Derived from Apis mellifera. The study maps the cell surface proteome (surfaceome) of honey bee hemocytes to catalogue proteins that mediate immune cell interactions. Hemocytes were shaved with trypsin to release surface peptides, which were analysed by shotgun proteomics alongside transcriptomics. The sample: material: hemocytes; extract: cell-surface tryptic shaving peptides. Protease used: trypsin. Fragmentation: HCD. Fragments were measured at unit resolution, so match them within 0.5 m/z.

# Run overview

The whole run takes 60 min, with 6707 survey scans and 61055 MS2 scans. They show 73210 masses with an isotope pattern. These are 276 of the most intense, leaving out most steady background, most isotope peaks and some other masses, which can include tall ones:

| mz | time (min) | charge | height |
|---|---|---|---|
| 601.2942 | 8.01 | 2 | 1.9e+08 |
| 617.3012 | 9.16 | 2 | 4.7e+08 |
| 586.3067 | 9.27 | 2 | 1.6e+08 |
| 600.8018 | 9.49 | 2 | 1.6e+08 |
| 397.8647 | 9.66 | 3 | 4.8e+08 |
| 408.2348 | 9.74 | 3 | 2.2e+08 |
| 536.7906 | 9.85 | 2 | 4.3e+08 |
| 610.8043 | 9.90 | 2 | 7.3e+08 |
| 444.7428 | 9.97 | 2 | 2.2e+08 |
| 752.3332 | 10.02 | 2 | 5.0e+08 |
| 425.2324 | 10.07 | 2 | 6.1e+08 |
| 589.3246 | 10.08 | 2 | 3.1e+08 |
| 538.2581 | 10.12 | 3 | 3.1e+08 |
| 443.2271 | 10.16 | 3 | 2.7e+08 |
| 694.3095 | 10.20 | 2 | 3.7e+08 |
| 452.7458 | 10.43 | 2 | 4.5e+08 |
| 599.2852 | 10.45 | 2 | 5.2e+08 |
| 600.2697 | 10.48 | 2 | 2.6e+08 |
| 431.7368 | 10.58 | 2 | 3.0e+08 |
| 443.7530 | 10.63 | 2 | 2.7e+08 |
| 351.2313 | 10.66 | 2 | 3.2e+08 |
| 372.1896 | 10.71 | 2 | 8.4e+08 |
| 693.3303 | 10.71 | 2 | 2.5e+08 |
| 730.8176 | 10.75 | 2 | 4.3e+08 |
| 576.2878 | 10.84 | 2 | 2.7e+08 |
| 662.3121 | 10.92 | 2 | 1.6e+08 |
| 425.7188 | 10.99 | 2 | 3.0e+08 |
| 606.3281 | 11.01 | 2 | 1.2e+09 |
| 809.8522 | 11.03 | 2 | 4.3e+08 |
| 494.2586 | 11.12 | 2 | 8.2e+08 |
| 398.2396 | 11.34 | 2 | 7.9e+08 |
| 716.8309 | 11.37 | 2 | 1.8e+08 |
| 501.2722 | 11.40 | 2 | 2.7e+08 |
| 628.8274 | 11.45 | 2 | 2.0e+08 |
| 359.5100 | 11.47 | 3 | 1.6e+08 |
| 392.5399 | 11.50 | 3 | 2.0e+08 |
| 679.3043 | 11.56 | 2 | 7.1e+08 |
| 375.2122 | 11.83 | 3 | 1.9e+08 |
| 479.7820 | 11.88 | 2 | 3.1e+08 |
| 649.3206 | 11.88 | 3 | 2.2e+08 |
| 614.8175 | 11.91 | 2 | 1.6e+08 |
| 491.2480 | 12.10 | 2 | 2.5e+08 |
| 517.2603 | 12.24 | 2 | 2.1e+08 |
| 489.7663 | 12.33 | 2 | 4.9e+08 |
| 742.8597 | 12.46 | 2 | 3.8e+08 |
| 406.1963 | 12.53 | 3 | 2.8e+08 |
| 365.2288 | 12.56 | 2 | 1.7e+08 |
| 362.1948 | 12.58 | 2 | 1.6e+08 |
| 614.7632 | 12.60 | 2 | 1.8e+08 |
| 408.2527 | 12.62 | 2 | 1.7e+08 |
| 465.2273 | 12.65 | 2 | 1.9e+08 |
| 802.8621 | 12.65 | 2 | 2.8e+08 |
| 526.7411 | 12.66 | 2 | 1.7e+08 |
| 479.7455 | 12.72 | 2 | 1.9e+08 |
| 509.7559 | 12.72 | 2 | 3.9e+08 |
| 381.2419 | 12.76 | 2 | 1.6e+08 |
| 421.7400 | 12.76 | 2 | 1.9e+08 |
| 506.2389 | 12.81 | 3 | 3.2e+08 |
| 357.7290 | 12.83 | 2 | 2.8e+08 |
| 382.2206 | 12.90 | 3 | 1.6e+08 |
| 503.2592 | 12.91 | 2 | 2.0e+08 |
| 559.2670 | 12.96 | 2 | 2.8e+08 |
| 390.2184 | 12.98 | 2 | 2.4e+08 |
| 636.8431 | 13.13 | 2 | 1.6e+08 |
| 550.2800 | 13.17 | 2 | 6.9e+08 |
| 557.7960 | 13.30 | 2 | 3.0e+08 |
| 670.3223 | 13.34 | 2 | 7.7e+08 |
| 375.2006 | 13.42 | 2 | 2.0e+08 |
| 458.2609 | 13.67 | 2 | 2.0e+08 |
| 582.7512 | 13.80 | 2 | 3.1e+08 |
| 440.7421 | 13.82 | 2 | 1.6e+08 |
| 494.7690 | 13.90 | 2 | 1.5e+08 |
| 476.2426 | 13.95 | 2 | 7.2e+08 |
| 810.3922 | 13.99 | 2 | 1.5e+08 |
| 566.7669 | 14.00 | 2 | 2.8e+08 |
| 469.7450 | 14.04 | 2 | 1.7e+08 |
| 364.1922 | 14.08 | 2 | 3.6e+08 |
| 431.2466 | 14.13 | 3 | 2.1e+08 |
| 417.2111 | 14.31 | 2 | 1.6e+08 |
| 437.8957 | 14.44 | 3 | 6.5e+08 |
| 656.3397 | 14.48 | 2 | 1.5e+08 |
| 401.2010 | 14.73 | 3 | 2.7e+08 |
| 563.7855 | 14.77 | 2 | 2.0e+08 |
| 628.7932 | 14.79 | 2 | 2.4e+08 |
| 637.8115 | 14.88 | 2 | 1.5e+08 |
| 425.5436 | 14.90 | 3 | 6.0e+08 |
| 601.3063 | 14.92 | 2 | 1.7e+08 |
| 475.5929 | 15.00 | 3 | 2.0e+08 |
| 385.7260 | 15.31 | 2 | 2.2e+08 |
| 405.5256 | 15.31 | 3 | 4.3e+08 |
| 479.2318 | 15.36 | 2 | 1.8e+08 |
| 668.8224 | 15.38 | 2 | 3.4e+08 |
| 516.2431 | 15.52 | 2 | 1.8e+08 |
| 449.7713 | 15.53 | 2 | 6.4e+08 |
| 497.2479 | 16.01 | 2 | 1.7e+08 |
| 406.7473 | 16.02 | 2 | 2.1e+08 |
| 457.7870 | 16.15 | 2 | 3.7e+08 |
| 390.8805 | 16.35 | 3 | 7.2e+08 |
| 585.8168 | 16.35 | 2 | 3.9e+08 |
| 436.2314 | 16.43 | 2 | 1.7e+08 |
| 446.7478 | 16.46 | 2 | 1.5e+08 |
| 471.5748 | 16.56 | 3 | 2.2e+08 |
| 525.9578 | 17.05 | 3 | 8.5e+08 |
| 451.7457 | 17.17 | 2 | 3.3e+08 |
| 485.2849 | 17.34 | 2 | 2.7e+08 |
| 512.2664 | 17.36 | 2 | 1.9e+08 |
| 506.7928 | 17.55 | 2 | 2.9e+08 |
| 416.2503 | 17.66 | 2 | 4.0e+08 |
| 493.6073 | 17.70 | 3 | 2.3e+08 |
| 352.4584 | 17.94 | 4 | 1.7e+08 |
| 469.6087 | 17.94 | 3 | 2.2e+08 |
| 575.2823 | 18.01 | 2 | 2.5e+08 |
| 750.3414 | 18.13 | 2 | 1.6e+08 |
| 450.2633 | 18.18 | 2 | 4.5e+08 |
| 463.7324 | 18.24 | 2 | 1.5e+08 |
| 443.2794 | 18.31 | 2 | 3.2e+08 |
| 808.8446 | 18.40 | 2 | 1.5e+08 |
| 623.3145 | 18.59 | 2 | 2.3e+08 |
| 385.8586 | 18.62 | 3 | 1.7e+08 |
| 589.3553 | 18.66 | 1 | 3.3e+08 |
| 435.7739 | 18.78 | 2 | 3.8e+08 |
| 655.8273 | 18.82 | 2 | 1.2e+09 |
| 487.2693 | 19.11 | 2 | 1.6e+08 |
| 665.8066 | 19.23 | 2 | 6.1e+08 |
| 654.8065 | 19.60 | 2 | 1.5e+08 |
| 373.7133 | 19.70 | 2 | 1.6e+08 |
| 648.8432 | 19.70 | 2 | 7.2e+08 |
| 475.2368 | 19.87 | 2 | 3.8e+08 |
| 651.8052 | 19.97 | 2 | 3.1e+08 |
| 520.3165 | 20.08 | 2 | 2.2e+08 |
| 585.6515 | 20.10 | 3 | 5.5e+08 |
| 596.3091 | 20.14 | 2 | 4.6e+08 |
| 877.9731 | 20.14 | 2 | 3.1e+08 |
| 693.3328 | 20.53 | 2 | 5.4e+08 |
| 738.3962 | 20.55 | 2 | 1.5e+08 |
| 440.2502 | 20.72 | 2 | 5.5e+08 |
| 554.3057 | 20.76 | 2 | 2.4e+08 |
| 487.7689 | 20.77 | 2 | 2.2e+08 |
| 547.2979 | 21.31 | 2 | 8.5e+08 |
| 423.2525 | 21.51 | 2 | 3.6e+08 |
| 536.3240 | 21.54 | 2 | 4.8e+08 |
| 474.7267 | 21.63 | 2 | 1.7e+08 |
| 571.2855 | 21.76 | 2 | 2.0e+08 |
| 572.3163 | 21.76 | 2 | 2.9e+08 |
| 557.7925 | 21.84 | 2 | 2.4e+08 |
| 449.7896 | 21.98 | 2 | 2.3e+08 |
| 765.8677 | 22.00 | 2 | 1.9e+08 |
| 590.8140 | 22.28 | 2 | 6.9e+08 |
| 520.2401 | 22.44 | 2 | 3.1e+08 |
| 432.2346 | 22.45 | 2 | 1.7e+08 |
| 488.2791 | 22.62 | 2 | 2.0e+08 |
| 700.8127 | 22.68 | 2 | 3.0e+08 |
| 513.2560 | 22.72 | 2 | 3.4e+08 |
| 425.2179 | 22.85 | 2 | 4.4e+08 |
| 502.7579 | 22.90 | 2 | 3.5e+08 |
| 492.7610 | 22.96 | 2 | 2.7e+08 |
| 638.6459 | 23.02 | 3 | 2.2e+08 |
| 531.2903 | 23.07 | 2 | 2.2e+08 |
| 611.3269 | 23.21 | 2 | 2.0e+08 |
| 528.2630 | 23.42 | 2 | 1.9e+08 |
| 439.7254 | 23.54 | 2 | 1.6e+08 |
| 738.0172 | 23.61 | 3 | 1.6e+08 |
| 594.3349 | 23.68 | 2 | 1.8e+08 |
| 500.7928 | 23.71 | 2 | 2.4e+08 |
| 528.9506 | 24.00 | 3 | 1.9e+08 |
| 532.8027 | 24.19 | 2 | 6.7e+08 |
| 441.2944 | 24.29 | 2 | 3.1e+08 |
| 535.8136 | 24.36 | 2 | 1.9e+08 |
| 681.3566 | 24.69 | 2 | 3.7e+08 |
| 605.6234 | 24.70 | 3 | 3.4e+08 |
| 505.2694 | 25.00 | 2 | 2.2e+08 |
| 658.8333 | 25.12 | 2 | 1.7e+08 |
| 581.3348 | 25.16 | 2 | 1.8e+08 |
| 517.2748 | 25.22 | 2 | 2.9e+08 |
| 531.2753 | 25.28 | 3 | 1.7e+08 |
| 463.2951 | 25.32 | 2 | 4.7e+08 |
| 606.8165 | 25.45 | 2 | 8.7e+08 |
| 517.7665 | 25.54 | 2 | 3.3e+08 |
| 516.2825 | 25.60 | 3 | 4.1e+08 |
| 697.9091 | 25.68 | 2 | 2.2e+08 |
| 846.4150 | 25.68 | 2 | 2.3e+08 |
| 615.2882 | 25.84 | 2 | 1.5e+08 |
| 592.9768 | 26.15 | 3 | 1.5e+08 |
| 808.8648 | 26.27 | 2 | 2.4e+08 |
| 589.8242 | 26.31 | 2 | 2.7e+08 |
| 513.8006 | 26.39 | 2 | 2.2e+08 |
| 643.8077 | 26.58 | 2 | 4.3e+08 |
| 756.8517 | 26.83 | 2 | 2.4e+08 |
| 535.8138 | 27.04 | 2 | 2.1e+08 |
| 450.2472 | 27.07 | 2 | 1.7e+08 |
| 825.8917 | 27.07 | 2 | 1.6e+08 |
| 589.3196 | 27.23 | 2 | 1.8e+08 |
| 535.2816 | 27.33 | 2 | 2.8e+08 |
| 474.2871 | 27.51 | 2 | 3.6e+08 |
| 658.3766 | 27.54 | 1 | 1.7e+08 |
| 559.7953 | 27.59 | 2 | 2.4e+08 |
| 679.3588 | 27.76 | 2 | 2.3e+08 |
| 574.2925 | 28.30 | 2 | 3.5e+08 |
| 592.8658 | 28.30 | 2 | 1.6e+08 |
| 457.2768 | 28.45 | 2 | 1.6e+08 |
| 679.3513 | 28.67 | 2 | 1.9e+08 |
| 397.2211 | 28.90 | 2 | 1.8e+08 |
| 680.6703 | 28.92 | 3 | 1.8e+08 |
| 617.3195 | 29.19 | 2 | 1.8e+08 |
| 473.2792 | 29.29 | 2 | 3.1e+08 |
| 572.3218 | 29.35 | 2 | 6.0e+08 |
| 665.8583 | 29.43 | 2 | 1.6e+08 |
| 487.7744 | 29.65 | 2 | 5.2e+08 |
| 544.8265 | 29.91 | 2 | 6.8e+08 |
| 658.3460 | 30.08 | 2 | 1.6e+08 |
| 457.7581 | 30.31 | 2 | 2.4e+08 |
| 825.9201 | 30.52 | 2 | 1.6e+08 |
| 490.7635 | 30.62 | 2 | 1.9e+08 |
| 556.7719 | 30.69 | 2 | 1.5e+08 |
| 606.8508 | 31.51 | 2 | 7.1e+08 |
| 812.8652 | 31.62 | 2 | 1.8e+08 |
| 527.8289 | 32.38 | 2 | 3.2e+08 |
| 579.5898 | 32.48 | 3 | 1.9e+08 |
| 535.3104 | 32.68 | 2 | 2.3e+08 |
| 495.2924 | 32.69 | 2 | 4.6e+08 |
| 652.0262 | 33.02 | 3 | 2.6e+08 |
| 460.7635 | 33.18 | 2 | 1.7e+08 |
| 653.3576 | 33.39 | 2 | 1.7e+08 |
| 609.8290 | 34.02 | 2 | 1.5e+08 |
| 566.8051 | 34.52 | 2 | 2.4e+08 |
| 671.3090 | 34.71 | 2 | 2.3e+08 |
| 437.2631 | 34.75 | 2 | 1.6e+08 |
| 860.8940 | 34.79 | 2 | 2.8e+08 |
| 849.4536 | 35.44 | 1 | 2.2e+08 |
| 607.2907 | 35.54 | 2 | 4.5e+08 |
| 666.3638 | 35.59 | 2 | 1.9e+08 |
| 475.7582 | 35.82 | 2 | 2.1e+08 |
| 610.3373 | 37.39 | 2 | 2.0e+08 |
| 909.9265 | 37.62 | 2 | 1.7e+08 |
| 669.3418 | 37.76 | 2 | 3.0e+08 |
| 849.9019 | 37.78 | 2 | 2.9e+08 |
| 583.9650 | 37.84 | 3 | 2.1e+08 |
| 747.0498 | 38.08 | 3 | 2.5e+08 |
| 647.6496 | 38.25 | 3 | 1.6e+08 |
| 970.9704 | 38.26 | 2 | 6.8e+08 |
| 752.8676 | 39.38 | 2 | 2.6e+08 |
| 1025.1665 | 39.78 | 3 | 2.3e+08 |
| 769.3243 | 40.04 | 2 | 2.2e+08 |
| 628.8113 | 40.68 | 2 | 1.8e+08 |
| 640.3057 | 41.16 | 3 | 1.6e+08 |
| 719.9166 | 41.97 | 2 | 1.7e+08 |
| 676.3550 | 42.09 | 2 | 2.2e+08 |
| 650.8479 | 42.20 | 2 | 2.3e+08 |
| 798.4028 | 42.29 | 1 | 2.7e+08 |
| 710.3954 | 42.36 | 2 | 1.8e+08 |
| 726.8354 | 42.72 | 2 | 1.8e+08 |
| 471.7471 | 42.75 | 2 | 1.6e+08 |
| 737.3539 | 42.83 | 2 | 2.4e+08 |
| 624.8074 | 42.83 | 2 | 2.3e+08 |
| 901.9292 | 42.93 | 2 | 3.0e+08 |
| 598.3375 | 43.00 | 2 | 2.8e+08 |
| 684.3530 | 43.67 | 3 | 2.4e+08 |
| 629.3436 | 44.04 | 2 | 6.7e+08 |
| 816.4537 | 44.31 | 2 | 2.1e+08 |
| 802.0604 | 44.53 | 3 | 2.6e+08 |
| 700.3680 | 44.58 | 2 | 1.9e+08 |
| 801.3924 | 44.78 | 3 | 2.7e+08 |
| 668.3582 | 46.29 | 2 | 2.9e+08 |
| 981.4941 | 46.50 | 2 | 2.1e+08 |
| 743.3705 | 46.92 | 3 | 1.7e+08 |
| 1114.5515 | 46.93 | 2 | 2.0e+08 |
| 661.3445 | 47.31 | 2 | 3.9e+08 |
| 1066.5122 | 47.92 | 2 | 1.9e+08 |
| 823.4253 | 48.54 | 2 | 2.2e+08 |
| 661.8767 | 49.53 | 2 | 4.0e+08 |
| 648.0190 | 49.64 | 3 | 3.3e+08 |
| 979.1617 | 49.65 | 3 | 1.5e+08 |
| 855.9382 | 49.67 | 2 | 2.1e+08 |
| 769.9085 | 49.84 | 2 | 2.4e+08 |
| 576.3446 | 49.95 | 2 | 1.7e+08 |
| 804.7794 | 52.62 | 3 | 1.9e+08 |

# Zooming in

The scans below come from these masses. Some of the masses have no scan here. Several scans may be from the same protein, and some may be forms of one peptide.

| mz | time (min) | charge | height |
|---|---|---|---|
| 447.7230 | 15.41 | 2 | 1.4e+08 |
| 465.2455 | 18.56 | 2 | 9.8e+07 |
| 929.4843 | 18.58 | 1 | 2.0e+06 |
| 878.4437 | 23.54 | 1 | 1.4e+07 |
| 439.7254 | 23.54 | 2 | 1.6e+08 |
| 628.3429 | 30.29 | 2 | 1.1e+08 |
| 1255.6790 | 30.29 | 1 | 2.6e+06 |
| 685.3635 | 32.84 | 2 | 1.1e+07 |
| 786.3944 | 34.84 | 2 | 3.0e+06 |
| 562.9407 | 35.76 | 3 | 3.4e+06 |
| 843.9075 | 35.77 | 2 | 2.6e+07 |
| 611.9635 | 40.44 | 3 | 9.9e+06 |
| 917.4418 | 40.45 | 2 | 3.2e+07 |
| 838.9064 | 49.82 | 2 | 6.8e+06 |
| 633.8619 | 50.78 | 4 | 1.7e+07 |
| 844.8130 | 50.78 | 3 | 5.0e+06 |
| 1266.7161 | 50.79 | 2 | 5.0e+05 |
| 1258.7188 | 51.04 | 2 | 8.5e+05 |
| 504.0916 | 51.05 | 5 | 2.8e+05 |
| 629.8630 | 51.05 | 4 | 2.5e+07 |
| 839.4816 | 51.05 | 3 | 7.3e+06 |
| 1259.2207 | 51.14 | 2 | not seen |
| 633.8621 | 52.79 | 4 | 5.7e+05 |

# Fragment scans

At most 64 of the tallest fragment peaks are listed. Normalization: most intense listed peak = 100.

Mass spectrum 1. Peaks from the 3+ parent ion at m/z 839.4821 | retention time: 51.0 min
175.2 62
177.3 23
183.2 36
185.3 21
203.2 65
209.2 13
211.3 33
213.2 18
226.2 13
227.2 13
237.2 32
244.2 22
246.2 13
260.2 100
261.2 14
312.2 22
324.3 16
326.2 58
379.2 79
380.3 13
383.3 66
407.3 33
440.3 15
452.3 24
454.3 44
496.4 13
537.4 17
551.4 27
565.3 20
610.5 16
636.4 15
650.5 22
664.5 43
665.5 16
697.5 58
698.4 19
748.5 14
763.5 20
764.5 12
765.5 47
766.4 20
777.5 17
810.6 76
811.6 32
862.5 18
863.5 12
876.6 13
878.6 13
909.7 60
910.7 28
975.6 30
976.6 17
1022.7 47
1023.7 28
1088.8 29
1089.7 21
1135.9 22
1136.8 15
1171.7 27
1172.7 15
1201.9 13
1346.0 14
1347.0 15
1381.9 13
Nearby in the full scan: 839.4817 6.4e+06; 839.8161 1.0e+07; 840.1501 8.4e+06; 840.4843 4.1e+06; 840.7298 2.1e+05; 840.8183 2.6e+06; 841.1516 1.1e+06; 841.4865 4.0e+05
Top candidate: AMGFPLDKPVDPLLLVLSNIHVK (confident, 99%)
Ion assignments: 175.2 [a2]; 203.2 [b2]; 246.2 [y2]; 260.2 [b3]; 379.2 [a4]; 383.3 [y3]; 407.3 [b4]; 496.4 [y4]; 610.5 [y5]; 697.5 [y6]; 698.4 [y6 M+1]; 810.6 [y7]; 811.6 [y7 M+1]; 909.7 [y8]; 1022.7 [y9]; 1023.7 [y9 M+1]; 1135.9 [y10]; 1136.8 [y10 M+1]; 1171.7 [b11]; 1172.7 [b11 M+1]; 1346.0 [y12]; 1381.9 [b13]

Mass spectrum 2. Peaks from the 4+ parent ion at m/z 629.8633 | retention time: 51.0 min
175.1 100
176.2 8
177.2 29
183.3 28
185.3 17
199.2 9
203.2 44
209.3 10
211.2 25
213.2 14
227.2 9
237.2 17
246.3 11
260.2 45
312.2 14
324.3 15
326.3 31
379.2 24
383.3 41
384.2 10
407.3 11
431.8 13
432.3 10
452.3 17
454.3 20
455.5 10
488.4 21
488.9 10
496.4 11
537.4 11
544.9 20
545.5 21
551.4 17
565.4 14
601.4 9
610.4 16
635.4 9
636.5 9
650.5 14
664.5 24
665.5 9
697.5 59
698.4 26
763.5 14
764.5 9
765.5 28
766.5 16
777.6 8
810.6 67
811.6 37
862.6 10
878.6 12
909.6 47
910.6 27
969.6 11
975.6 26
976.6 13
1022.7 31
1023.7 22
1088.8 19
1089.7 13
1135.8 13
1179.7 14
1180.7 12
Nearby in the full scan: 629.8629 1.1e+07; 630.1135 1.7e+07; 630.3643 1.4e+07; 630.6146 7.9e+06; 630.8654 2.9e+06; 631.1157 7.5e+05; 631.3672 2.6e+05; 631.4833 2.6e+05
Same neutral mass as scan 1, at another charge and at about the same time. The peaks in common include scan 1's y3, y4, y5, y6, y7, y8, y9 and y10.
Top candidate: AMGFPLDKPVDPLLLVLSNIHVK (confident, 99%)
Ion assignments: 175.1 [a2]; 203.2 [b2]; 246.3 [y2]; 260.2 [b3]; 379.2 [a4]; 383.3 [y3]; 384.2 [y3 M+1]; 407.3 [b4]; 496.4 [y4]; 610.4 [y5]; 697.5 [y6]; 698.4 [y6 M+1]; 810.6 [y7]; 811.6 [y7 M+1]; 909.6 [y8]; 1022.7 [y9]; 1023.7 [y9 M+1]; 1135.8 [y10]

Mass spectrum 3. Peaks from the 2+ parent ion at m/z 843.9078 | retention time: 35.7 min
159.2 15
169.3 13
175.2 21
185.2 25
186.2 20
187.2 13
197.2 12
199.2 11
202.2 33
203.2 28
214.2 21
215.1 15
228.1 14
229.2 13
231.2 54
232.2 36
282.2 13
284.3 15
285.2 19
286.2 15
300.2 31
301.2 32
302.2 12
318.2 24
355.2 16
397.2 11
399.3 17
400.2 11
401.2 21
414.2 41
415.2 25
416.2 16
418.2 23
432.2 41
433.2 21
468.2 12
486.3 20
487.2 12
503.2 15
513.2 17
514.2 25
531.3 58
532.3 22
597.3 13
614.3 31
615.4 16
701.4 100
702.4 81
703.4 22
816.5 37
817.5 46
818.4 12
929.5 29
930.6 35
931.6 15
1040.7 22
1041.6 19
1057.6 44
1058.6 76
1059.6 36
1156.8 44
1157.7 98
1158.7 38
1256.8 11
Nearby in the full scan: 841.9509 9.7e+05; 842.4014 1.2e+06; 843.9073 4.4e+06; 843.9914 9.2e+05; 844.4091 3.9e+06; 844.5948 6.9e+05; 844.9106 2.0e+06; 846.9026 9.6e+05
Top candidate: DDSNVVQIDSPVWGR (confident, 99%)
Ion assignments: 159.2 [imm. W]; 175.2 [y1]; 214.2 [y2-18]; 231.2 [b2]; 232.2 [y2]; 300.2 [b3-18]; 318.2 [b3]; 401.2 [y3-17]; 414.2 [b4-18]; 418.2 [y3]; 432.2 [b4]; 503.2 [a5]; 513.2 [b5-18]; 514.2 [b5-17]; 531.3 [b5]; 532.3 [b5 M+1]; 597.3 [y5-17]; 614.3 [y5]; 615.4 [y5 M+1]; 701.4 [y6]; 816.5 [y7]; 929.5 [y8]; 1057.6 [y9]; 1156.8 [y10]

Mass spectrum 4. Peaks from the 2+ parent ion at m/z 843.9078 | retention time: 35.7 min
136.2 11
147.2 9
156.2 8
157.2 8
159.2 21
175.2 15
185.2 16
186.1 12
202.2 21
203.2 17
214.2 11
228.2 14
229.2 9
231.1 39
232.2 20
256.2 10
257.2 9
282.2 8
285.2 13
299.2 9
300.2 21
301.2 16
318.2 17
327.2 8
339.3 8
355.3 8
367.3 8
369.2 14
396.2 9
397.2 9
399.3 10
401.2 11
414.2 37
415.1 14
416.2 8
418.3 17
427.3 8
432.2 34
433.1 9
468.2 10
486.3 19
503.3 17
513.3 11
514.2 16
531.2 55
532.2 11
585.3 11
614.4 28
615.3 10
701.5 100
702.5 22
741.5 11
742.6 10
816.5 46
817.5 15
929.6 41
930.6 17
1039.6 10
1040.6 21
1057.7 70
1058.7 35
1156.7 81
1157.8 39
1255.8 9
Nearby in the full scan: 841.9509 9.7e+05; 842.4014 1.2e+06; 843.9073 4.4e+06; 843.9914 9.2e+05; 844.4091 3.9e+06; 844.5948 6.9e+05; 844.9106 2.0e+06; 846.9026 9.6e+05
The same precursor as scan 3 and at about the same time. Shared peaks include that scan's y2, y3, y5, y6, y7, y8, y9 and y10.
Top candidate: DDSNVVQIDSPVWGR (confident, 99%)
Ion assignments: 159.2 [imm. W]; 175.2 [y1]; 214.2 [y2-18]; 231.1 [b2]; 232.2 [y2]; 300.2 [b3-18]; 318.2 [b3]; 401.2 [y3-17]; 414.2 [b4-18]; 418.3 [y3]; 432.2 [b4]; 433.1 [b4 M+1]; 503.3 [a5]; 513.3 [b5-18]; 514.2 [b5-17]; 531.2 [b5]; 532.2 [b5 M+1]; 614.4 [y5]; 615.3 [y5 M+1]; 701.5 [y6]; 702.5 [y6 M+1]; 816.5 [y7]; 817.5 [y7 M+1]; 929.6 [y8]; 930.6 [y8 M+1]; 1039.6 [y9-18]; 1040.6 [y9-17]; 1057.7 [y9]; 1058.7 [y9 M+1]; 1156.7 [y10]; 1157.8 [y10 M+1]; 1255.8 [y11]

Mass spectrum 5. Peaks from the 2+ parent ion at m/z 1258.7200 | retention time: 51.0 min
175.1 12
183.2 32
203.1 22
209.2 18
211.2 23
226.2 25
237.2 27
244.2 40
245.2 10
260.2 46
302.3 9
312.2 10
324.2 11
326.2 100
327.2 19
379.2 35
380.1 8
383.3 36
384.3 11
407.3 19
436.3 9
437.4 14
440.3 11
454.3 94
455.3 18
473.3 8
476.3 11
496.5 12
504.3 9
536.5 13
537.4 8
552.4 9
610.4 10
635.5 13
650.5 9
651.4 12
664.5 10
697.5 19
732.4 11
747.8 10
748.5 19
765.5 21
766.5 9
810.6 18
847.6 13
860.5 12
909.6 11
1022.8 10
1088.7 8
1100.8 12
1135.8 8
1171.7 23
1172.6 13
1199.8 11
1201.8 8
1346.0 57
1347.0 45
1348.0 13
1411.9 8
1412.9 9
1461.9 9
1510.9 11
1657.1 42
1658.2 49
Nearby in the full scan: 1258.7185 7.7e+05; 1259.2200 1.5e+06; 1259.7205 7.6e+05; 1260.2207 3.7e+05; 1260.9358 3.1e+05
The same neutral mass as scan 1, at another charge and at about the same time. Shared peaks include that scan's y4, y5, y6, y7, y8, y9, y10 and y12.
Top candidate: AMGFPLDKPVDPLLLVLSNIHVK (confident, 99%)
Ion assignments: 175.1 [a2]; 203.1 [b2]; 260.2 [b3]; 379.2 [a4]; 383.3 [y3]; 384.3 [y3 M+1]; 407.3 [b4]; 476.3 [a5]; 496.5 [y4]; 504.3 [b5]; 610.4 [y5]; 697.5 [y6]; 732.4 [b7]; 810.6 [y7]; 860.5 [b8]; 909.6 [y8]; 1022.8 [y9]; 1135.8 [y10]; 1171.7 [b11]; 1172.6 [b11 M+1]; 1346.0 [y12]; 1347.0 [y12 M+1]; 1657.1 [y15]; 1658.2 [y15 M+1]

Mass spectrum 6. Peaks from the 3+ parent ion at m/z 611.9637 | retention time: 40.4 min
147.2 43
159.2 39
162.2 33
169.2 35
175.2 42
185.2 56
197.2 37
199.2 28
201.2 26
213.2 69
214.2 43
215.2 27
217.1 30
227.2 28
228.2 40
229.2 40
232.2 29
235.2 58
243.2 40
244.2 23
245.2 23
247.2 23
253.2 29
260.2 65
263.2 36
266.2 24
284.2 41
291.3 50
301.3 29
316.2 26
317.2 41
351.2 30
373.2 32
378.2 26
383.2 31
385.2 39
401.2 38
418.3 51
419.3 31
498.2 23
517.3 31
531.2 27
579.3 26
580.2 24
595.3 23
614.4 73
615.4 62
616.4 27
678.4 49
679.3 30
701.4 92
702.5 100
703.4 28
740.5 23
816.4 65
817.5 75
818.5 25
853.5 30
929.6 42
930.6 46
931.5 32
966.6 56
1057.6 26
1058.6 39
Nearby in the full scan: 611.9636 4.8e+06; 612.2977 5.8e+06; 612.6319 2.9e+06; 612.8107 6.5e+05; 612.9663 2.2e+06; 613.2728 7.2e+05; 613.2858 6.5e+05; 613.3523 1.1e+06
Compared with scan 3, the neutral mass is about 147.07 Da heavier. Shared peaks include scan 3's y1, y2, y3, y5, y6, y7, y8 and y9. Shifted by that mass: that scan's b2 to 378.2 (b3 here), b4 to 579.3 (b5 here), b5 to 678.4 (b6 here).
Top candidate: FDDSNVVQIDSPVWGR (confident, 99%)
Ion assignments: 159.2 [imm. W]; 175.2 [y1]; 232.2 [y2]; 235.2 [a2]; 263.2 [b2]; 351.2 [y6^2+]; 378.2 [b3]; 418.3 [y3]; 517.3 [y4]; 579.3 [b5]; 614.4 [y5]; 678.4 [b6]; 701.4 [y6]; 816.4 [y7]; 929.6 [y8]; 1057.6 [y9]

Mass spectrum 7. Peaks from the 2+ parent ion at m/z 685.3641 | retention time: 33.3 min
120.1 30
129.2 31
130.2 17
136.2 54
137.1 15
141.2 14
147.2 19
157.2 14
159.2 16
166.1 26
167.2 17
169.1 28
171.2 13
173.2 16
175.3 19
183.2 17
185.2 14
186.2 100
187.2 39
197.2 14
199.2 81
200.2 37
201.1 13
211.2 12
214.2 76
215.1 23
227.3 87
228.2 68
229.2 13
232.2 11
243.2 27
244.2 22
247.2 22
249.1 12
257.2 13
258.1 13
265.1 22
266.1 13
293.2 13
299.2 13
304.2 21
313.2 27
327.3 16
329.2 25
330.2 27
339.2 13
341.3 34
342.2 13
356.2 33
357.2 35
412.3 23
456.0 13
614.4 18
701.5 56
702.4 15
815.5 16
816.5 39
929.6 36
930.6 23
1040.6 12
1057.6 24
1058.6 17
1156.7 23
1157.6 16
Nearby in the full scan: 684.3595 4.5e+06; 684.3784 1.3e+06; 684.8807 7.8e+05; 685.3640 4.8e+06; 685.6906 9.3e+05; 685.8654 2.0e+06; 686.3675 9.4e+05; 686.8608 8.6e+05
Against scan 3, the neutral mass is about 317.09 Da lighter. The peaks in common include that scan's y1, y2, y5, y6, y7, y8, y9 and y10. Moved by the same mass: that scan's b5 to 214.2 (b2 here).
Top candidate: NVVQIDSPVWGR (confident, 99%)
Ion assignments: 157.2 [y1-18]; 159.2 [imm. W]; 175.3 [y1]; 186.2 [a2]; 197.2 [b2-17]; 214.2 [b2]; 232.2 [y2]; 313.2 [b3]; 614.4 [y5]; 701.5 [y6]; 702.4 [y6 M+1]; 816.5 [y7]; 929.6 [y8]; 930.6 [y8 M+1]; 1057.6 [y9]; 1058.6 [y9 M+1]; 1156.7 [y10]; 1157.6 [y10 M+1]

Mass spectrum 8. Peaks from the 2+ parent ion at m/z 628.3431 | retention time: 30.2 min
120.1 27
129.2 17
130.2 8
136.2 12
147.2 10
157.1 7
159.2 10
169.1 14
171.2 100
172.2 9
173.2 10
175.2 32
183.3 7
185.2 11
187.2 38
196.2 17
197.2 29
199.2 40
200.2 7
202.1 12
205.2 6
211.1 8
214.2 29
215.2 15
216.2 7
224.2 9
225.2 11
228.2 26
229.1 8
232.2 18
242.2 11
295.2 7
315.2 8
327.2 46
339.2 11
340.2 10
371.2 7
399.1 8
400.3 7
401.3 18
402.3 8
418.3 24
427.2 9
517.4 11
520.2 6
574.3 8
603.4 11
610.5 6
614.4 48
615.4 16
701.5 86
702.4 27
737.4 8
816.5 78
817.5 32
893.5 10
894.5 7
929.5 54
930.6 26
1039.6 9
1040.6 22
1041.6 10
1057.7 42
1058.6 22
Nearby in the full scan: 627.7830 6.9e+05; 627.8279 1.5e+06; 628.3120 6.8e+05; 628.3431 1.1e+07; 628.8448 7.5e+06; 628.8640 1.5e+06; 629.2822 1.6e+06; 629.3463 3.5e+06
Against scan 7, the neutral mass is about 114.04 Da lighter. Shared peaks include that scan's y1, y2, y5, y6, y7, y8 and y9. Moved by the same mass: scan 7's b3 to 199.2 (b2 here).
Top candidate: VVQIDSPVWGR (confident, 99%)
Ion assignments: 157.1 [y1-18]; 159.2 [imm. W]; 171.2 [a2]; 175.2 [y1]; 199.2 [b2]; 214.2 [y2-18]; 232.2 [y2]; 327.2 [b3]; 401.3 [y3-17]; 418.3 [y3]; 517.4 [y4]; 520.2 [y9-18^2+]; 614.4 [y5]; 615.4 [y5 M+1]; 701.5 [y6]; 702.4 [y6 M+1]; 816.5 [y7]; 817.5 [y7 M+1]; 929.5 [y8]; 930.6 [y8 M+1]; 1039.6 [y9-18]; 1057.7 [y9]; 1058.6 [y9 M+1]

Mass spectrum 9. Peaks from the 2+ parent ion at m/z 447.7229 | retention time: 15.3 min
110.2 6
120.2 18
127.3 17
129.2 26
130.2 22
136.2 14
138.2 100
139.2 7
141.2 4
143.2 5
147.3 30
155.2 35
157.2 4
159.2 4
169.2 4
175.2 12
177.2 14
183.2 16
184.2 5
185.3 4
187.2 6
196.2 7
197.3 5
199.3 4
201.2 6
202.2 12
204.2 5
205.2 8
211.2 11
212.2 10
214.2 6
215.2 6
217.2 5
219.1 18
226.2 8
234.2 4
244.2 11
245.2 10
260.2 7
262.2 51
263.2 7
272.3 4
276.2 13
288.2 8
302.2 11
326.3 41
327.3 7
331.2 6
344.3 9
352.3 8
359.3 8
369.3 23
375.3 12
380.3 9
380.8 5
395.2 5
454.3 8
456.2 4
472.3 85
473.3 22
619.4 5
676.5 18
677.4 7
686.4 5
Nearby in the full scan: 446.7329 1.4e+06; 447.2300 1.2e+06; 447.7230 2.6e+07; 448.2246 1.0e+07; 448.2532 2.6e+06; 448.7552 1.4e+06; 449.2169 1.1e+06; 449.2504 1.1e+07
Top candidate: AM[Oxidation]GFPLDK (confident, 99%)
Ion assignments: 120.2 [imm. F]; 129.2 [y1-18]; 147.3 [y1]; 201.2 [b2-18]; 219.1 [b2]; 244.2 [y2-18]; 262.2 [y2]; 276.2 [b3]; 375.3 [y3]; 454.3 [y4-18]; 472.3 [y4]; 473.3 [y4 M+1]; 619.4 [y5]; 676.5 [y6]; 677.4 [y6 M+1]

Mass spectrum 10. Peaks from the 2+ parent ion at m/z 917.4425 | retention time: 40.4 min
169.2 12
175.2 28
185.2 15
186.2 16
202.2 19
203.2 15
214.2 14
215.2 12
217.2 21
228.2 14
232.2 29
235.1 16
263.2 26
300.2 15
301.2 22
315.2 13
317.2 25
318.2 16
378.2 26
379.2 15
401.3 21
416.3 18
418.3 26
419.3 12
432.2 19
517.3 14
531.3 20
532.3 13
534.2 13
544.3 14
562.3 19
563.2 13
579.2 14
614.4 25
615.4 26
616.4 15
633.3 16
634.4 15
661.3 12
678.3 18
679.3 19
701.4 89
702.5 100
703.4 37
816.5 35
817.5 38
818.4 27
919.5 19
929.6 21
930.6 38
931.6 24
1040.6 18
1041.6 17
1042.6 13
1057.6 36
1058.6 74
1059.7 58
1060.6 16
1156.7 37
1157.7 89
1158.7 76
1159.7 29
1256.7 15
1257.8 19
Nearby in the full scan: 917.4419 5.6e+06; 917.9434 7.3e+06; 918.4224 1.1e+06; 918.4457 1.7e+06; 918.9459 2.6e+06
Same neutral mass as scan 6, at another charge and at about the same time. Shared peaks include scan 6's y2, y3, y4, y5, y6, y7, y8 and y9.
Top candidate: FDDSNVVQIDSPVWGR (confident, 99%)
Ion assignments: 175.2 [y1]; 214.2 [y2-18]; 232.2 [y2]; 235.1 [a2]; 263.2 [b2]; 378.2 [b3]; 401.3 [y3-17]; 418.3 [y3]; 517.3 [y4]; 562.3 [b5-17]; 579.2 [b5]; 614.4 [y5]; 661.3 [b6-17]; 678.3 [b6]; 701.4 [y6]; 816.5 [y7]; 929.6 [y8]; 1040.6 [y9-17]; 1057.6 [y9]; 1156.7 [y10]

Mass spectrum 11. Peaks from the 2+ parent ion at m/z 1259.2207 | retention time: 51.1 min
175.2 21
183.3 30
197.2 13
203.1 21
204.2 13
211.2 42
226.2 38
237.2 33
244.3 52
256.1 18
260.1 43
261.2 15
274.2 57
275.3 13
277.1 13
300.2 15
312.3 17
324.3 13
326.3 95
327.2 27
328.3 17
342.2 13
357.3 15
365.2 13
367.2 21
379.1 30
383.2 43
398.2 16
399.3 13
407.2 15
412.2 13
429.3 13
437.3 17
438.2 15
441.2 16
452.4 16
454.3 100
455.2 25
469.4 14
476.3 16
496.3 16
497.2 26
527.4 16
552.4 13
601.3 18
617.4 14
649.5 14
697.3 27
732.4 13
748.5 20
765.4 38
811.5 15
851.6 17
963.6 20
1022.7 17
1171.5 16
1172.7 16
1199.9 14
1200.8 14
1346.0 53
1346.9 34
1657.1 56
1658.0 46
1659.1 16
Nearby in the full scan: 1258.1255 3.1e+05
Top candidate: AMGFPLDKPVDPLLLVLSNIHVK as its M+1 isotope (confident, 99%)
Ion assignments: 175.2 [a2]; 203.1 [b2]; 260.1 [b3]; 365.2 [y3-18]; 379.1 [a4]; 383.2 [y3]; 407.2 [b4]; 476.3 [a5]; 496.3 [y4]; 617.4 [b6]; 697.3 [y6]; 732.4 [b7]; 1022.7 [y9]; 1171.5 [b11]; 1346.0 [y12]; 1346.9 [y12 M+1]; 1657.1 [y15]; 1658.0 [y15 M+1]

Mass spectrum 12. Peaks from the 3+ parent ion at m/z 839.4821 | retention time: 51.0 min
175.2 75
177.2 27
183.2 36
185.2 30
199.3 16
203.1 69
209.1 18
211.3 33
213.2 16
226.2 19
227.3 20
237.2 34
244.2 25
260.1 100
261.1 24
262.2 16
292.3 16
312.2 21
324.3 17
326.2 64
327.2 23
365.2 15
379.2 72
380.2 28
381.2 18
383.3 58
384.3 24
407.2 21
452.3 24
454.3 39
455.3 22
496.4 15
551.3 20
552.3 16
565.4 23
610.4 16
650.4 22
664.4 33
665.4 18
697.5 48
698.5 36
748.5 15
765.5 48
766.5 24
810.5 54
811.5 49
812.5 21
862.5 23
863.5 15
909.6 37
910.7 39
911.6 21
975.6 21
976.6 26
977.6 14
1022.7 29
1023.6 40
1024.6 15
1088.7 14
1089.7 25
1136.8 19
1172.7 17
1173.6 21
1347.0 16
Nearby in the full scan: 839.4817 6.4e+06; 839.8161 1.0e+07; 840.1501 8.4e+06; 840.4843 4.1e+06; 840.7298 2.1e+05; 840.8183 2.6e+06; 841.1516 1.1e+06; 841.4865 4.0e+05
The same precursor as scan 1 and at about the same time. Recurring here: scan 1's b4, y3, y4, y5, y6, y7, y8 and y9.
Top candidate: AMGFPLDKPVDPLLLVLSNIHVK (fairly confident, 90%)
Ion assignments: 175.2 [a2]; 203.1 [b2]; 260.1 [b3]; 365.2 [y3-18]; 383.3 [y3]; 407.2 [b4]; 496.4 [y4]; 610.4 [y5]; 697.5 [y6]; 810.5 [y7]; 909.6 [y8]; 910.7 [b17^2+]; 1022.7 [y9]

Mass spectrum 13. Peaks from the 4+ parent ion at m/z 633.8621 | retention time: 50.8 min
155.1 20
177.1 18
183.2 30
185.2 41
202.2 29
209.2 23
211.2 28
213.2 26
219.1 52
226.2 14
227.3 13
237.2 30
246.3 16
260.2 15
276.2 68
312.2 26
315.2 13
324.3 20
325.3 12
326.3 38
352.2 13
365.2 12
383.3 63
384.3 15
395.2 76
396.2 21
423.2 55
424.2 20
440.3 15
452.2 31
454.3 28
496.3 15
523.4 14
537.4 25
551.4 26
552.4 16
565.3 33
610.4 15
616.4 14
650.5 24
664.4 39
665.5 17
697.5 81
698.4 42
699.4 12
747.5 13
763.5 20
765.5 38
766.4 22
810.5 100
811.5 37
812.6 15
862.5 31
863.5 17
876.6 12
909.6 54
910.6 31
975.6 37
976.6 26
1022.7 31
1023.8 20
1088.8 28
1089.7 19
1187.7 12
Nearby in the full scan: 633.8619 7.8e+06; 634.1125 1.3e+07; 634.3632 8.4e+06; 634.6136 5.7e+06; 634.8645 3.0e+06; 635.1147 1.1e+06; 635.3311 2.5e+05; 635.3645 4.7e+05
Compared with scan 5, this peptide measures about 15.99 Da heavier. The peaks in common include scan 5's y3, y4, y5, y6, y7, y8 and y9. Moved by the same mass: scan 5's b2 to 219.1, b3 to 276.2, b4 to 423.2, b8 to 876.6, b11 to 1187.7.
Top candidate: AM[Oxidation]GFPLDKPVDPLLLVLSNIHVK (confident, 99%)
Ion assignments: 219.1 [b2]; 246.3 [y2]; 276.2 [b3]; 365.2 [y3-18]; 383.3 [y3]; 384.3 [y3 M+1]; 423.2 [b4]; 424.2 [b4 M+1]; 496.3 [y4]; 610.4 [y5]; 697.5 [y6]; 698.4 [y6 M+1]; 763.5 [b21^3+]; 810.5 [y7]; 811.5 [y7 M+1]; 876.6 [b8]; 909.6 [y8]; 910.6 [y8 M+1]; 1022.7 [y9]; 1023.8 [y9 M+1]; 1187.7 [b11]

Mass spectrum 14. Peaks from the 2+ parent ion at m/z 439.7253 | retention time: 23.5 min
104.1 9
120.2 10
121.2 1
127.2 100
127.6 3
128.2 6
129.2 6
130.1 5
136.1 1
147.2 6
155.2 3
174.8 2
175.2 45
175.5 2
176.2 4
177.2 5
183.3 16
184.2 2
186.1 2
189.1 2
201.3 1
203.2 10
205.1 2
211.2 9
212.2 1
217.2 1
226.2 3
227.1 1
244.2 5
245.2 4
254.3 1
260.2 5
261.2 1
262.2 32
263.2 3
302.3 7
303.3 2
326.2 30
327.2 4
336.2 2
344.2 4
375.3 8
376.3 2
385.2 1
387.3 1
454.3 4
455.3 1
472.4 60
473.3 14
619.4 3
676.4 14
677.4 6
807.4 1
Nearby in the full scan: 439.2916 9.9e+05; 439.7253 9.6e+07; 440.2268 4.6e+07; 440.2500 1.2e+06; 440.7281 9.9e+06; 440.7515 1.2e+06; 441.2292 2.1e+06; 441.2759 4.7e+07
Compared with scan 9, the neutral mass is about 16.00 Da lighter. The peaks in common include that scan's y1, y2, y3, y4, y5 and y6. Shifted by that mass: that scan's b2 to 203.2, b3 to 260.2.
Top candidate: AMGFPLDK (confident, 99%)
Ion assignments: 104.1 [imm. M]; 120.2 [imm. F]; 147.2 [y1]; 175.2 [a2]; 203.2 [b2]; 244.2 [y2-18]; 260.2 [b3]; 262.2 [y2]; 375.3 [y3]; 376.3 [y3 M+1]; 454.3 [y4-18]; 472.4 [y4]; 473.3 [y4 M+1]; 619.4 [y5]; 676.4 [y6]; 677.4 [y6 M+1]

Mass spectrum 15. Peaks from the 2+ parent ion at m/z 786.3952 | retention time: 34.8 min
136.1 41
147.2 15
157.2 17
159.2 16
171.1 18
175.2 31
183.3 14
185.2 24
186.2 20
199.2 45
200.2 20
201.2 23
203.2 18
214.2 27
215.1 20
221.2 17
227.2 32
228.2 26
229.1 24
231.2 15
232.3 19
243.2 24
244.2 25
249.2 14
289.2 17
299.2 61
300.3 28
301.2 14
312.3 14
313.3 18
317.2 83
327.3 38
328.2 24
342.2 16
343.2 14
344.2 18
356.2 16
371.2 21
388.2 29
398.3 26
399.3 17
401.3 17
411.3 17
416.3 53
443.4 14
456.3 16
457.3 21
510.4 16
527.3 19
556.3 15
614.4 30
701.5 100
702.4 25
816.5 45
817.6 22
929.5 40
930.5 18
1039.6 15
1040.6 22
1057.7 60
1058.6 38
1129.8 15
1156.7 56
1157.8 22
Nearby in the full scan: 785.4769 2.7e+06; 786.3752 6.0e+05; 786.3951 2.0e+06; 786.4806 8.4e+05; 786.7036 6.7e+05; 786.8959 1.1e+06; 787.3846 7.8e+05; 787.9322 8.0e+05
Compared with scan 3, this peptide measures about 115.03 Da lighter. Recurring here: scan 3's y2, y5, y6, y7, y8, y9 and y10. Moved by the same mass: scan 3's b3 to 203.2 (b2 here), b4 to 317.2 (b3 here), b5 to 416.3 (b4 here).
Top candidate: DSNVVQIDSPVWGR (confident, 99%)
Ion assignments: 157.2 [y1-18]; 159.2 [imm. W]; 175.2 [y1 or a2]; 185.2 [b2-18]; 203.2 [b2]; 214.2 [y2-18]; 232.3 [y2]; 289.2 [a3]; 299.2 [b3-18]; 317.2 [b3]; 388.2 [a4]; 398.3 [b4-18]; 401.3 [y3-17]; 416.3 [b4]; 614.4 [y5]; 701.5 [y6]; 702.4 [y6 M+1]; 816.5 [y7]; 817.6 [y7 M+1]; 929.5 [y8]; 930.5 [y8 M+1]; 1040.6 [y9-17]; 1057.7 [y9]; 1058.6 [y9 M+1]; 1156.7 [y10]; 1157.8 [y10 M+1]

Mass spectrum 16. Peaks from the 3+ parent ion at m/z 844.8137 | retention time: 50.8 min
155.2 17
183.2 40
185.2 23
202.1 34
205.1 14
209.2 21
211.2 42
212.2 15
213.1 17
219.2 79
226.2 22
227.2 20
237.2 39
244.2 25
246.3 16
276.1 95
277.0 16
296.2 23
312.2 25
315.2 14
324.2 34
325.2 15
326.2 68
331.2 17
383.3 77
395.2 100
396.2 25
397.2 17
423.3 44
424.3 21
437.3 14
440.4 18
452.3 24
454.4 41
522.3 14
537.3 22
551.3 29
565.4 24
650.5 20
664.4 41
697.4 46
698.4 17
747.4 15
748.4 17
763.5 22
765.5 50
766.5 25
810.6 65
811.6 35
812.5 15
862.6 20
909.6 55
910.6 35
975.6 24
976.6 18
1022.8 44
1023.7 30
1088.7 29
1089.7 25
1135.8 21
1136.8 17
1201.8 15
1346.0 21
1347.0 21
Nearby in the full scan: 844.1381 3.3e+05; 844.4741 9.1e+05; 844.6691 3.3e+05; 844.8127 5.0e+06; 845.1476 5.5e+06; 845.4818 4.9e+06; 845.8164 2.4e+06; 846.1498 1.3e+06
Same neutral mass as scan 13, at another charge and at about the same time. Shared peaks include scan 13's b4, b21^3+, y2, y3, y6, y7, y8 and y9.
Top candidate: AM[Oxidation]GFPLDKPVDPLLLVLSNIHVK (confident, 99%)
Ion assignments: 219.2 [b2]; 246.3 [y2]; 276.1 [b3]; 383.3 [y3]; 395.2 [a4]; 423.3 [b4]; 697.4 [y6]; 698.4 [y6 M+1]; 748.4 [b7]; 763.5 [b21^3+]; 810.6 [y7]; 811.6 [y7 M+1]; 909.6 [y8]; 910.6 [y8 M+1]; 1022.8 [y9]; 1023.7 [y9 M+1]; 1135.8 [y10]; 1136.8 [y10 M+1]; 1346.0 [y12]; 1347.0 [y12 M+1]

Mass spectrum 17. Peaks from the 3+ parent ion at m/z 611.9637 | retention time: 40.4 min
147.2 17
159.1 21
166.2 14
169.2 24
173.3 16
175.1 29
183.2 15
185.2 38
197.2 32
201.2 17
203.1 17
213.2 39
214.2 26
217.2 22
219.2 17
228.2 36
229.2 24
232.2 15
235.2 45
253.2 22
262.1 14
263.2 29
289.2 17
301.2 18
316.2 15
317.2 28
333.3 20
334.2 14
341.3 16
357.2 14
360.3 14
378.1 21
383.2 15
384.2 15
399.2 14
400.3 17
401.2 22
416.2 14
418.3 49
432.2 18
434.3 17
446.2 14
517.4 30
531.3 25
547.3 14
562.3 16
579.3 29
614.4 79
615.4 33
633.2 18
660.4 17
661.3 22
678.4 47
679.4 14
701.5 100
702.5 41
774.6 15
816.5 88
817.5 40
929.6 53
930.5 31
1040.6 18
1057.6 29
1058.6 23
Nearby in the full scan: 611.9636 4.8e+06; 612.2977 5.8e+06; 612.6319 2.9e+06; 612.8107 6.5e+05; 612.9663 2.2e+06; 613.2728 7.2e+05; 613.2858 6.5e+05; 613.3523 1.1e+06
The same precursor as scan 6 and at about the same time. The peaks in common include scan 6's y2, y3, y4, y5, y6, y7, y8 and y9.
Top candidate: FDDSNVVQIDSPVWGR (confident, 99%)
Ion assignments: 159.1 [imm. W]; 175.1 [y1]; 232.2 [y2]; 235.2 [a2]; 263.2 [b2]; 378.1 [b3]; 400.3 [y3-18]; 401.2 [y3-17]; 418.3 [y3]; 517.4 [y4]; 562.3 [b5-17]; 579.3 [b5]; 614.4 [y5]; 615.4 [y5 M+1]; 661.3 [b6-17]; 678.4 [b6]; 679.4 [b6 M+1]; 701.5 [y6]; 702.5 [y6 M+1]; 816.5 [y7]; 817.5 [y7 M+1]; 929.6 [y8]; 930.5 [y8 M+1]; 1040.6 [y9-17]; 1057.6 [y9]; 1058.6 [y9 M+1]

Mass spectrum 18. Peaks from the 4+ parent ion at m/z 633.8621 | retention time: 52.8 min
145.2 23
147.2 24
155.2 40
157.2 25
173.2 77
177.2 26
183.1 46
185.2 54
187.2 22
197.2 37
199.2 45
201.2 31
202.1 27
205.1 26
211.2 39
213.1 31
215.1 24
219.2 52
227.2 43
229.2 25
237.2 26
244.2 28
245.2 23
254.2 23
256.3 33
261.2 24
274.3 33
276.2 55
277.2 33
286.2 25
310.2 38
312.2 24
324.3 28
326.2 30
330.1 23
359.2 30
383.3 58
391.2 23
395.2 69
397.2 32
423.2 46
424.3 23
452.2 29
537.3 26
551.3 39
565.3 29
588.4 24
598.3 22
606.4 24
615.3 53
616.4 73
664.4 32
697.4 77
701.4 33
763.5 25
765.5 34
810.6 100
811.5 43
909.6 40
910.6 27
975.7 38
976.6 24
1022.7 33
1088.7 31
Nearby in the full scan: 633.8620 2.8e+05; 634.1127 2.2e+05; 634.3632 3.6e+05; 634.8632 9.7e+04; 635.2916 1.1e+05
Same precursor as scan 13, but 2 min later. Recurring here: scan 13's b3, b4, b21^3+, y3, y6, y7, y8 and y9.
Top candidate: AM[Oxidation]GFPLDKPVDPLLLVLSNIHVK (confident, 99%)
Ion assignments: 147.2 [y1]; 201.2 [b2-18]; 219.2 [b2]; 229.2 [y2-17]; 276.2 [b3]; 383.3 [y3]; 423.2 [b4]; 615.3 [b6-18]; 697.4 [y6]; 763.5 [b21^3+]; 810.6 [y7]; 811.5 [y7 M+1]; 909.6 [y8]; 910.6 [y8 M+1]; 1022.7 [y9]

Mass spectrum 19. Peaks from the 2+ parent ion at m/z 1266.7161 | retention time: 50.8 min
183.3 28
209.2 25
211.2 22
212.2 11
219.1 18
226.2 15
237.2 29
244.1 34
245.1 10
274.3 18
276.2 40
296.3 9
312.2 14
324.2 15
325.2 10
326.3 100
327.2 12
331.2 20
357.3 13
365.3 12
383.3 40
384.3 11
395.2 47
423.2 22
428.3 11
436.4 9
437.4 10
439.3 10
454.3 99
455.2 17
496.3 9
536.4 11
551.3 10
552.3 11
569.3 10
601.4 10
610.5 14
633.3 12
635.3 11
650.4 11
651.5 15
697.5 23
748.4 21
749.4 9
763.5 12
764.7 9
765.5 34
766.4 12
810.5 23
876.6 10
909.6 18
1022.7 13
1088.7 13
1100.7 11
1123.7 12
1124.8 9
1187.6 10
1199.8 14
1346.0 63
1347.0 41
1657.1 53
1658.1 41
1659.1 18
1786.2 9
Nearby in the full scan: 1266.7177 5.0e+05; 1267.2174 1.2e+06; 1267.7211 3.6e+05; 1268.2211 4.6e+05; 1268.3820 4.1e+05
The same neutral mass as scan 16, at another charge and at about the same time. Shared peaks include scan 16's b4, b7, y3, y6, y7, y8, y9 and y12.
Top candidate: AM[Oxidation]GFPLDKPVDPLLLVLSNIHVK (confident, 99%)
Ion assignments: 219.1 [b2]; 276.2 [b3]; 365.3 [y3-18]; 383.3 [y3]; 384.3 [y3 M+1]; 395.2 [a4]; 423.2 [b4]; 496.3 [y4]; 610.5 [y5]; 633.3 [b6]; 697.5 [y6]; 748.4 [b7]; 749.4 [b7 M+1]; 810.5 [y7]; 876.6 [b8]; 909.6 [y8]; 1022.7 [y9]; 1187.6 [b11]; 1346.0 [y12]; 1347.0 [y12 M+1]; 1657.1 [y15]; 1658.1 [y15 M+1]

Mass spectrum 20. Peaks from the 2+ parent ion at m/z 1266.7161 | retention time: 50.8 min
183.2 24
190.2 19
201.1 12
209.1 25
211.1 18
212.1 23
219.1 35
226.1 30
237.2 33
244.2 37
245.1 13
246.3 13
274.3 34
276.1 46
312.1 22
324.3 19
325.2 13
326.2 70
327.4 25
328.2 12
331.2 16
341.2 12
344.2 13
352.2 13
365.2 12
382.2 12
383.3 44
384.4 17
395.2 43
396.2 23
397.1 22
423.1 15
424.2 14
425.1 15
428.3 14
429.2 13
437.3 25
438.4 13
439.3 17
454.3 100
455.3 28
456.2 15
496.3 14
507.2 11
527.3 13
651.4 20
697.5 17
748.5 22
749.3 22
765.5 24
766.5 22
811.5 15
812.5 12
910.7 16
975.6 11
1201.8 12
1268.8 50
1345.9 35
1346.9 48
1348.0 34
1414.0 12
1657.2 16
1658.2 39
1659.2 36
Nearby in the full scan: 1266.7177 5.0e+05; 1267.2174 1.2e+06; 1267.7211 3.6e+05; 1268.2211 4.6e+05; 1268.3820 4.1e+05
The same precursor as scan 19 and at about the same time. Recurring here: that scan's b3, b4, b7, y3, y4, y6, y12 and y15.
Top candidate: AM[Oxidation]GFPLDKPVDPLLLVLSNIHVK (fairly confident, 90%)
Ion assignments: 201.1 [b2-18]; 219.1 [b2]; 246.3 [y2]; 276.1 [b3]; 365.2 [y3-18]; 383.3 [y3]; 395.2 [a4]; 423.1 [b4]; 496.3 [y4]; 697.5 [y6]; 748.5 [b7]; 1345.9 [y12]; 1657.2 [y15]

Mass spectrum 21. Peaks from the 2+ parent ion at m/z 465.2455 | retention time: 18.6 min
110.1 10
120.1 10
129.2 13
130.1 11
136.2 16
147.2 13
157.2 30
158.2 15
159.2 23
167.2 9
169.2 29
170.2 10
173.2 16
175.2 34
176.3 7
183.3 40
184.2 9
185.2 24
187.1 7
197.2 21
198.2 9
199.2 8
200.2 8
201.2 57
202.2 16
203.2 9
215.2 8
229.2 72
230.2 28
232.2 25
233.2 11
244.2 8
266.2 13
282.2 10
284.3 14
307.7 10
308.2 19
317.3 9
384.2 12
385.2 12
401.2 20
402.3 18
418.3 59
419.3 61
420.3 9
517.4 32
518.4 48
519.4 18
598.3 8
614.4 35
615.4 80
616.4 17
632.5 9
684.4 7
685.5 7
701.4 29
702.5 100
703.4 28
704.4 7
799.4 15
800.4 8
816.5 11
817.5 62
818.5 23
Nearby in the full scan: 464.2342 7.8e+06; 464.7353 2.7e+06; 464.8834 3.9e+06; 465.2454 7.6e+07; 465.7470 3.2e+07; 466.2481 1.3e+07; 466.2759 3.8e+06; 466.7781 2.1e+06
Relative to scan 8, this peptide measures about 326.20 Da lighter. Shared peaks include that scan's y1, y2, y3, y4, y5, y6 and y7.
Top candidate: IDSPVWGR (confident, 99%)
Ion assignments: 157.2 [y1-18]; 159.2 [imm. W]; 175.2 [y1]; 201.2 [a2]; 215.2 [y2-17]; 229.2 [b2]; 232.2 [y2]; 307.7 [y5^2+]; 401.2 [y3-17]; 418.3 [y3]; 517.4 [y4]; 614.4 [y5]; 684.4 [y6-17]; 701.4 [y6]; 799.4 [y7-17]; 800.4 [y7-17 M+1]; 816.5 [y7]

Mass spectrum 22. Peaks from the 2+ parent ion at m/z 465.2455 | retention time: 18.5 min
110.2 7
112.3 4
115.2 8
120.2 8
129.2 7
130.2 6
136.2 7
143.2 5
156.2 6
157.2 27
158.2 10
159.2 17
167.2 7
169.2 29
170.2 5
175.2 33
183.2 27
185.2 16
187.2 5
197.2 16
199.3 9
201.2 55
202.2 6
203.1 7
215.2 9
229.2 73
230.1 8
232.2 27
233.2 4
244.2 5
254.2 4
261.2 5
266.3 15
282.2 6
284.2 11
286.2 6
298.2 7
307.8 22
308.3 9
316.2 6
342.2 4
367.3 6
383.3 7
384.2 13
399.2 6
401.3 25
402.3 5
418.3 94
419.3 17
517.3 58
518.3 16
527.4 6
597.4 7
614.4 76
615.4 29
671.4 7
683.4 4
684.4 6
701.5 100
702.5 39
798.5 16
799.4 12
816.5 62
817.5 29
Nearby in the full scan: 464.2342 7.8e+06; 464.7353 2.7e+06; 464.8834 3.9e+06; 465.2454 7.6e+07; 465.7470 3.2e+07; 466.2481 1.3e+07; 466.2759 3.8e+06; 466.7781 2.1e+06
The same precursor as scan 21 and at about the same time. Recurring here: scan 21's y1, y2, y3, y4, y5, y5^2+, y6 and y7.
Top candidate: IDSPVWGR (confident, 99%)
Ion assignments: 157.2 [y1-18]; 159.2 [imm. W]; 175.2 [y1]; 201.2 [a2]; 215.2 [y2-17]; 229.2 [b2]; 232.2 [y2]; 298.2 [b3-18]; 307.8 [y5^2+]; 316.2 [b3]; 401.3 [y3-17]; 402.3 [y3-17 M+1]; 418.3 [y3]; 419.3 [y3 M+1]; 517.3 [y4]; 518.3 [y4 M+1]; 597.4 [y5-17]; 614.4 [y5]; 615.4 [y5 M+1]; 683.4 [y6-18]; 684.4 [y6-17]; 701.5 [y6]; 702.5 [y6 M+1]; 798.5 [y7-18]; 816.5 [y7]; 817.5 [y7 M+1]

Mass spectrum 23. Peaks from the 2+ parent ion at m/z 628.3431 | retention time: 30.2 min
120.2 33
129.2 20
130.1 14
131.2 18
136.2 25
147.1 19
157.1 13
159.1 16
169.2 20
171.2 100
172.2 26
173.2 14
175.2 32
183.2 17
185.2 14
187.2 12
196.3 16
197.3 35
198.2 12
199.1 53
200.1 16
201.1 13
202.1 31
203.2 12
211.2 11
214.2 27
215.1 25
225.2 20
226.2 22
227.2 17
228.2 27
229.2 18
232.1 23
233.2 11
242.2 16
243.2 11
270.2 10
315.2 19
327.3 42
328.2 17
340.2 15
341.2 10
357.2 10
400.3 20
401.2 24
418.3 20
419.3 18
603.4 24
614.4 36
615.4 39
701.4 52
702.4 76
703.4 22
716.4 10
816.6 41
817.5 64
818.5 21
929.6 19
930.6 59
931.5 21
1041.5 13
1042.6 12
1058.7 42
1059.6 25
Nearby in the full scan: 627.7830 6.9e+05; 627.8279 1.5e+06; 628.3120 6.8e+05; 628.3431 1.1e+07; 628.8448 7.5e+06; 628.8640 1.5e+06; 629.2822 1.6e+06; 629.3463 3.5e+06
The same precursor as scan 8 and at about the same time. Recurring here: scan 8's b3, y1, y2, y3, y5, y6, y7 and y8.
Top candidate: VVQIDSPVWGR (confident, 99%)
Ion assignments: 157.1 [y1-18]; 159.1 [imm. W]; 171.2 [a2]; 175.2 [y1]; 199.1 [b2]; 214.2 [y2-18]; 232.1 [y2]; 327.3 [b3]; 401.2 [y3-17]; 418.3 [y3]; 614.4 [y5]; 701.4 [y6]; 816.6 [y7]; 929.6 [y8]

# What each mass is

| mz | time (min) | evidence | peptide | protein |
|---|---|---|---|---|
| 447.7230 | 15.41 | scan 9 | AM[Oxidation]GFPLDK | Hex70b |
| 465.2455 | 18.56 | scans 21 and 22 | IDSPVWGR | Hex70b |
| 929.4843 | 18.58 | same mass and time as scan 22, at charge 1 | IDSPVWGR | Hex70b |
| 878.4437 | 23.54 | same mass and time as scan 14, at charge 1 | AMGFPLDK | Hex70b |
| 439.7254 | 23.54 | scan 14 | AMGFPLDK | Hex70b |
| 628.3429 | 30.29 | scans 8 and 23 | VVQIDSPVWGR | Hex70b |
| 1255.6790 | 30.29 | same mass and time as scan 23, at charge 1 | VVQIDSPVWGR | Hex70b |
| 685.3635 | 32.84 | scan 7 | NVVQIDSPVWGR | Hex70b |
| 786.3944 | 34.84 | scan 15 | DSNVVQIDSPVWGR | Hex70b |
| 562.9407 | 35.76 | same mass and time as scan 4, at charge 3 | DDSNVVQIDSPVWGR | Hex70b |
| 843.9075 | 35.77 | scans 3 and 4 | DDSNVVQIDSPVWGR | Hex70b |
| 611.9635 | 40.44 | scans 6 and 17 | FDDSNVVQIDSPVWGR | Hex70b |
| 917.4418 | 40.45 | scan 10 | FDDSNVVQIDSPVWGR | Hex70b |
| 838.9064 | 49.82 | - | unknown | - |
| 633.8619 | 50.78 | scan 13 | AM[Oxidation]GFPLDKPVDPLLLVLSNIHVK | Hex70b |
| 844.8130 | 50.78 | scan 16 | AM[Oxidation]GFPLDKPVDPLLLVLSNIHVK | Hex70b |
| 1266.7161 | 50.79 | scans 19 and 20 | AM[Oxidation]GFPLDKPVDPLLLVLSNIHVK | Hex70b |
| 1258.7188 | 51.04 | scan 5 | AMGFPLDKPVDPLLLVLSNIHVK | Hex70b |
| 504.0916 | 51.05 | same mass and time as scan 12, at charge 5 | AMGFPLDKPVDPLLLVLSNIHVK | Hex70b |
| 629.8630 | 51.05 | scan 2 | AMGFPLDKPVDPLLLVLSNIHVK | Hex70b |
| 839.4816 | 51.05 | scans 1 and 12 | AMGFPLDKPVDPLLLVLSNIHVK | Hex70b |
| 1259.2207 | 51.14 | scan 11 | AMGFPLDKPVDPLLLVLSNIHVK as its M+1 isotope | Hex70b |
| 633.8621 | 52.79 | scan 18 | AM[Oxidation]GFPLDKPVDPLLLVLSNIHVK | Hex70b |

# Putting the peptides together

- Scans 1, 2, 3, 4, 5, 6, 7, 8, 9, 10, 11, 12, 13, 14, 15, 16, 17, 18, 19, 20, 21, 22 and 23: 8 peptides of Hexamerin 70b (Hex70b, Q6J4Q1). These scans cover residues 623-638 and 645-667 of its 683 residues.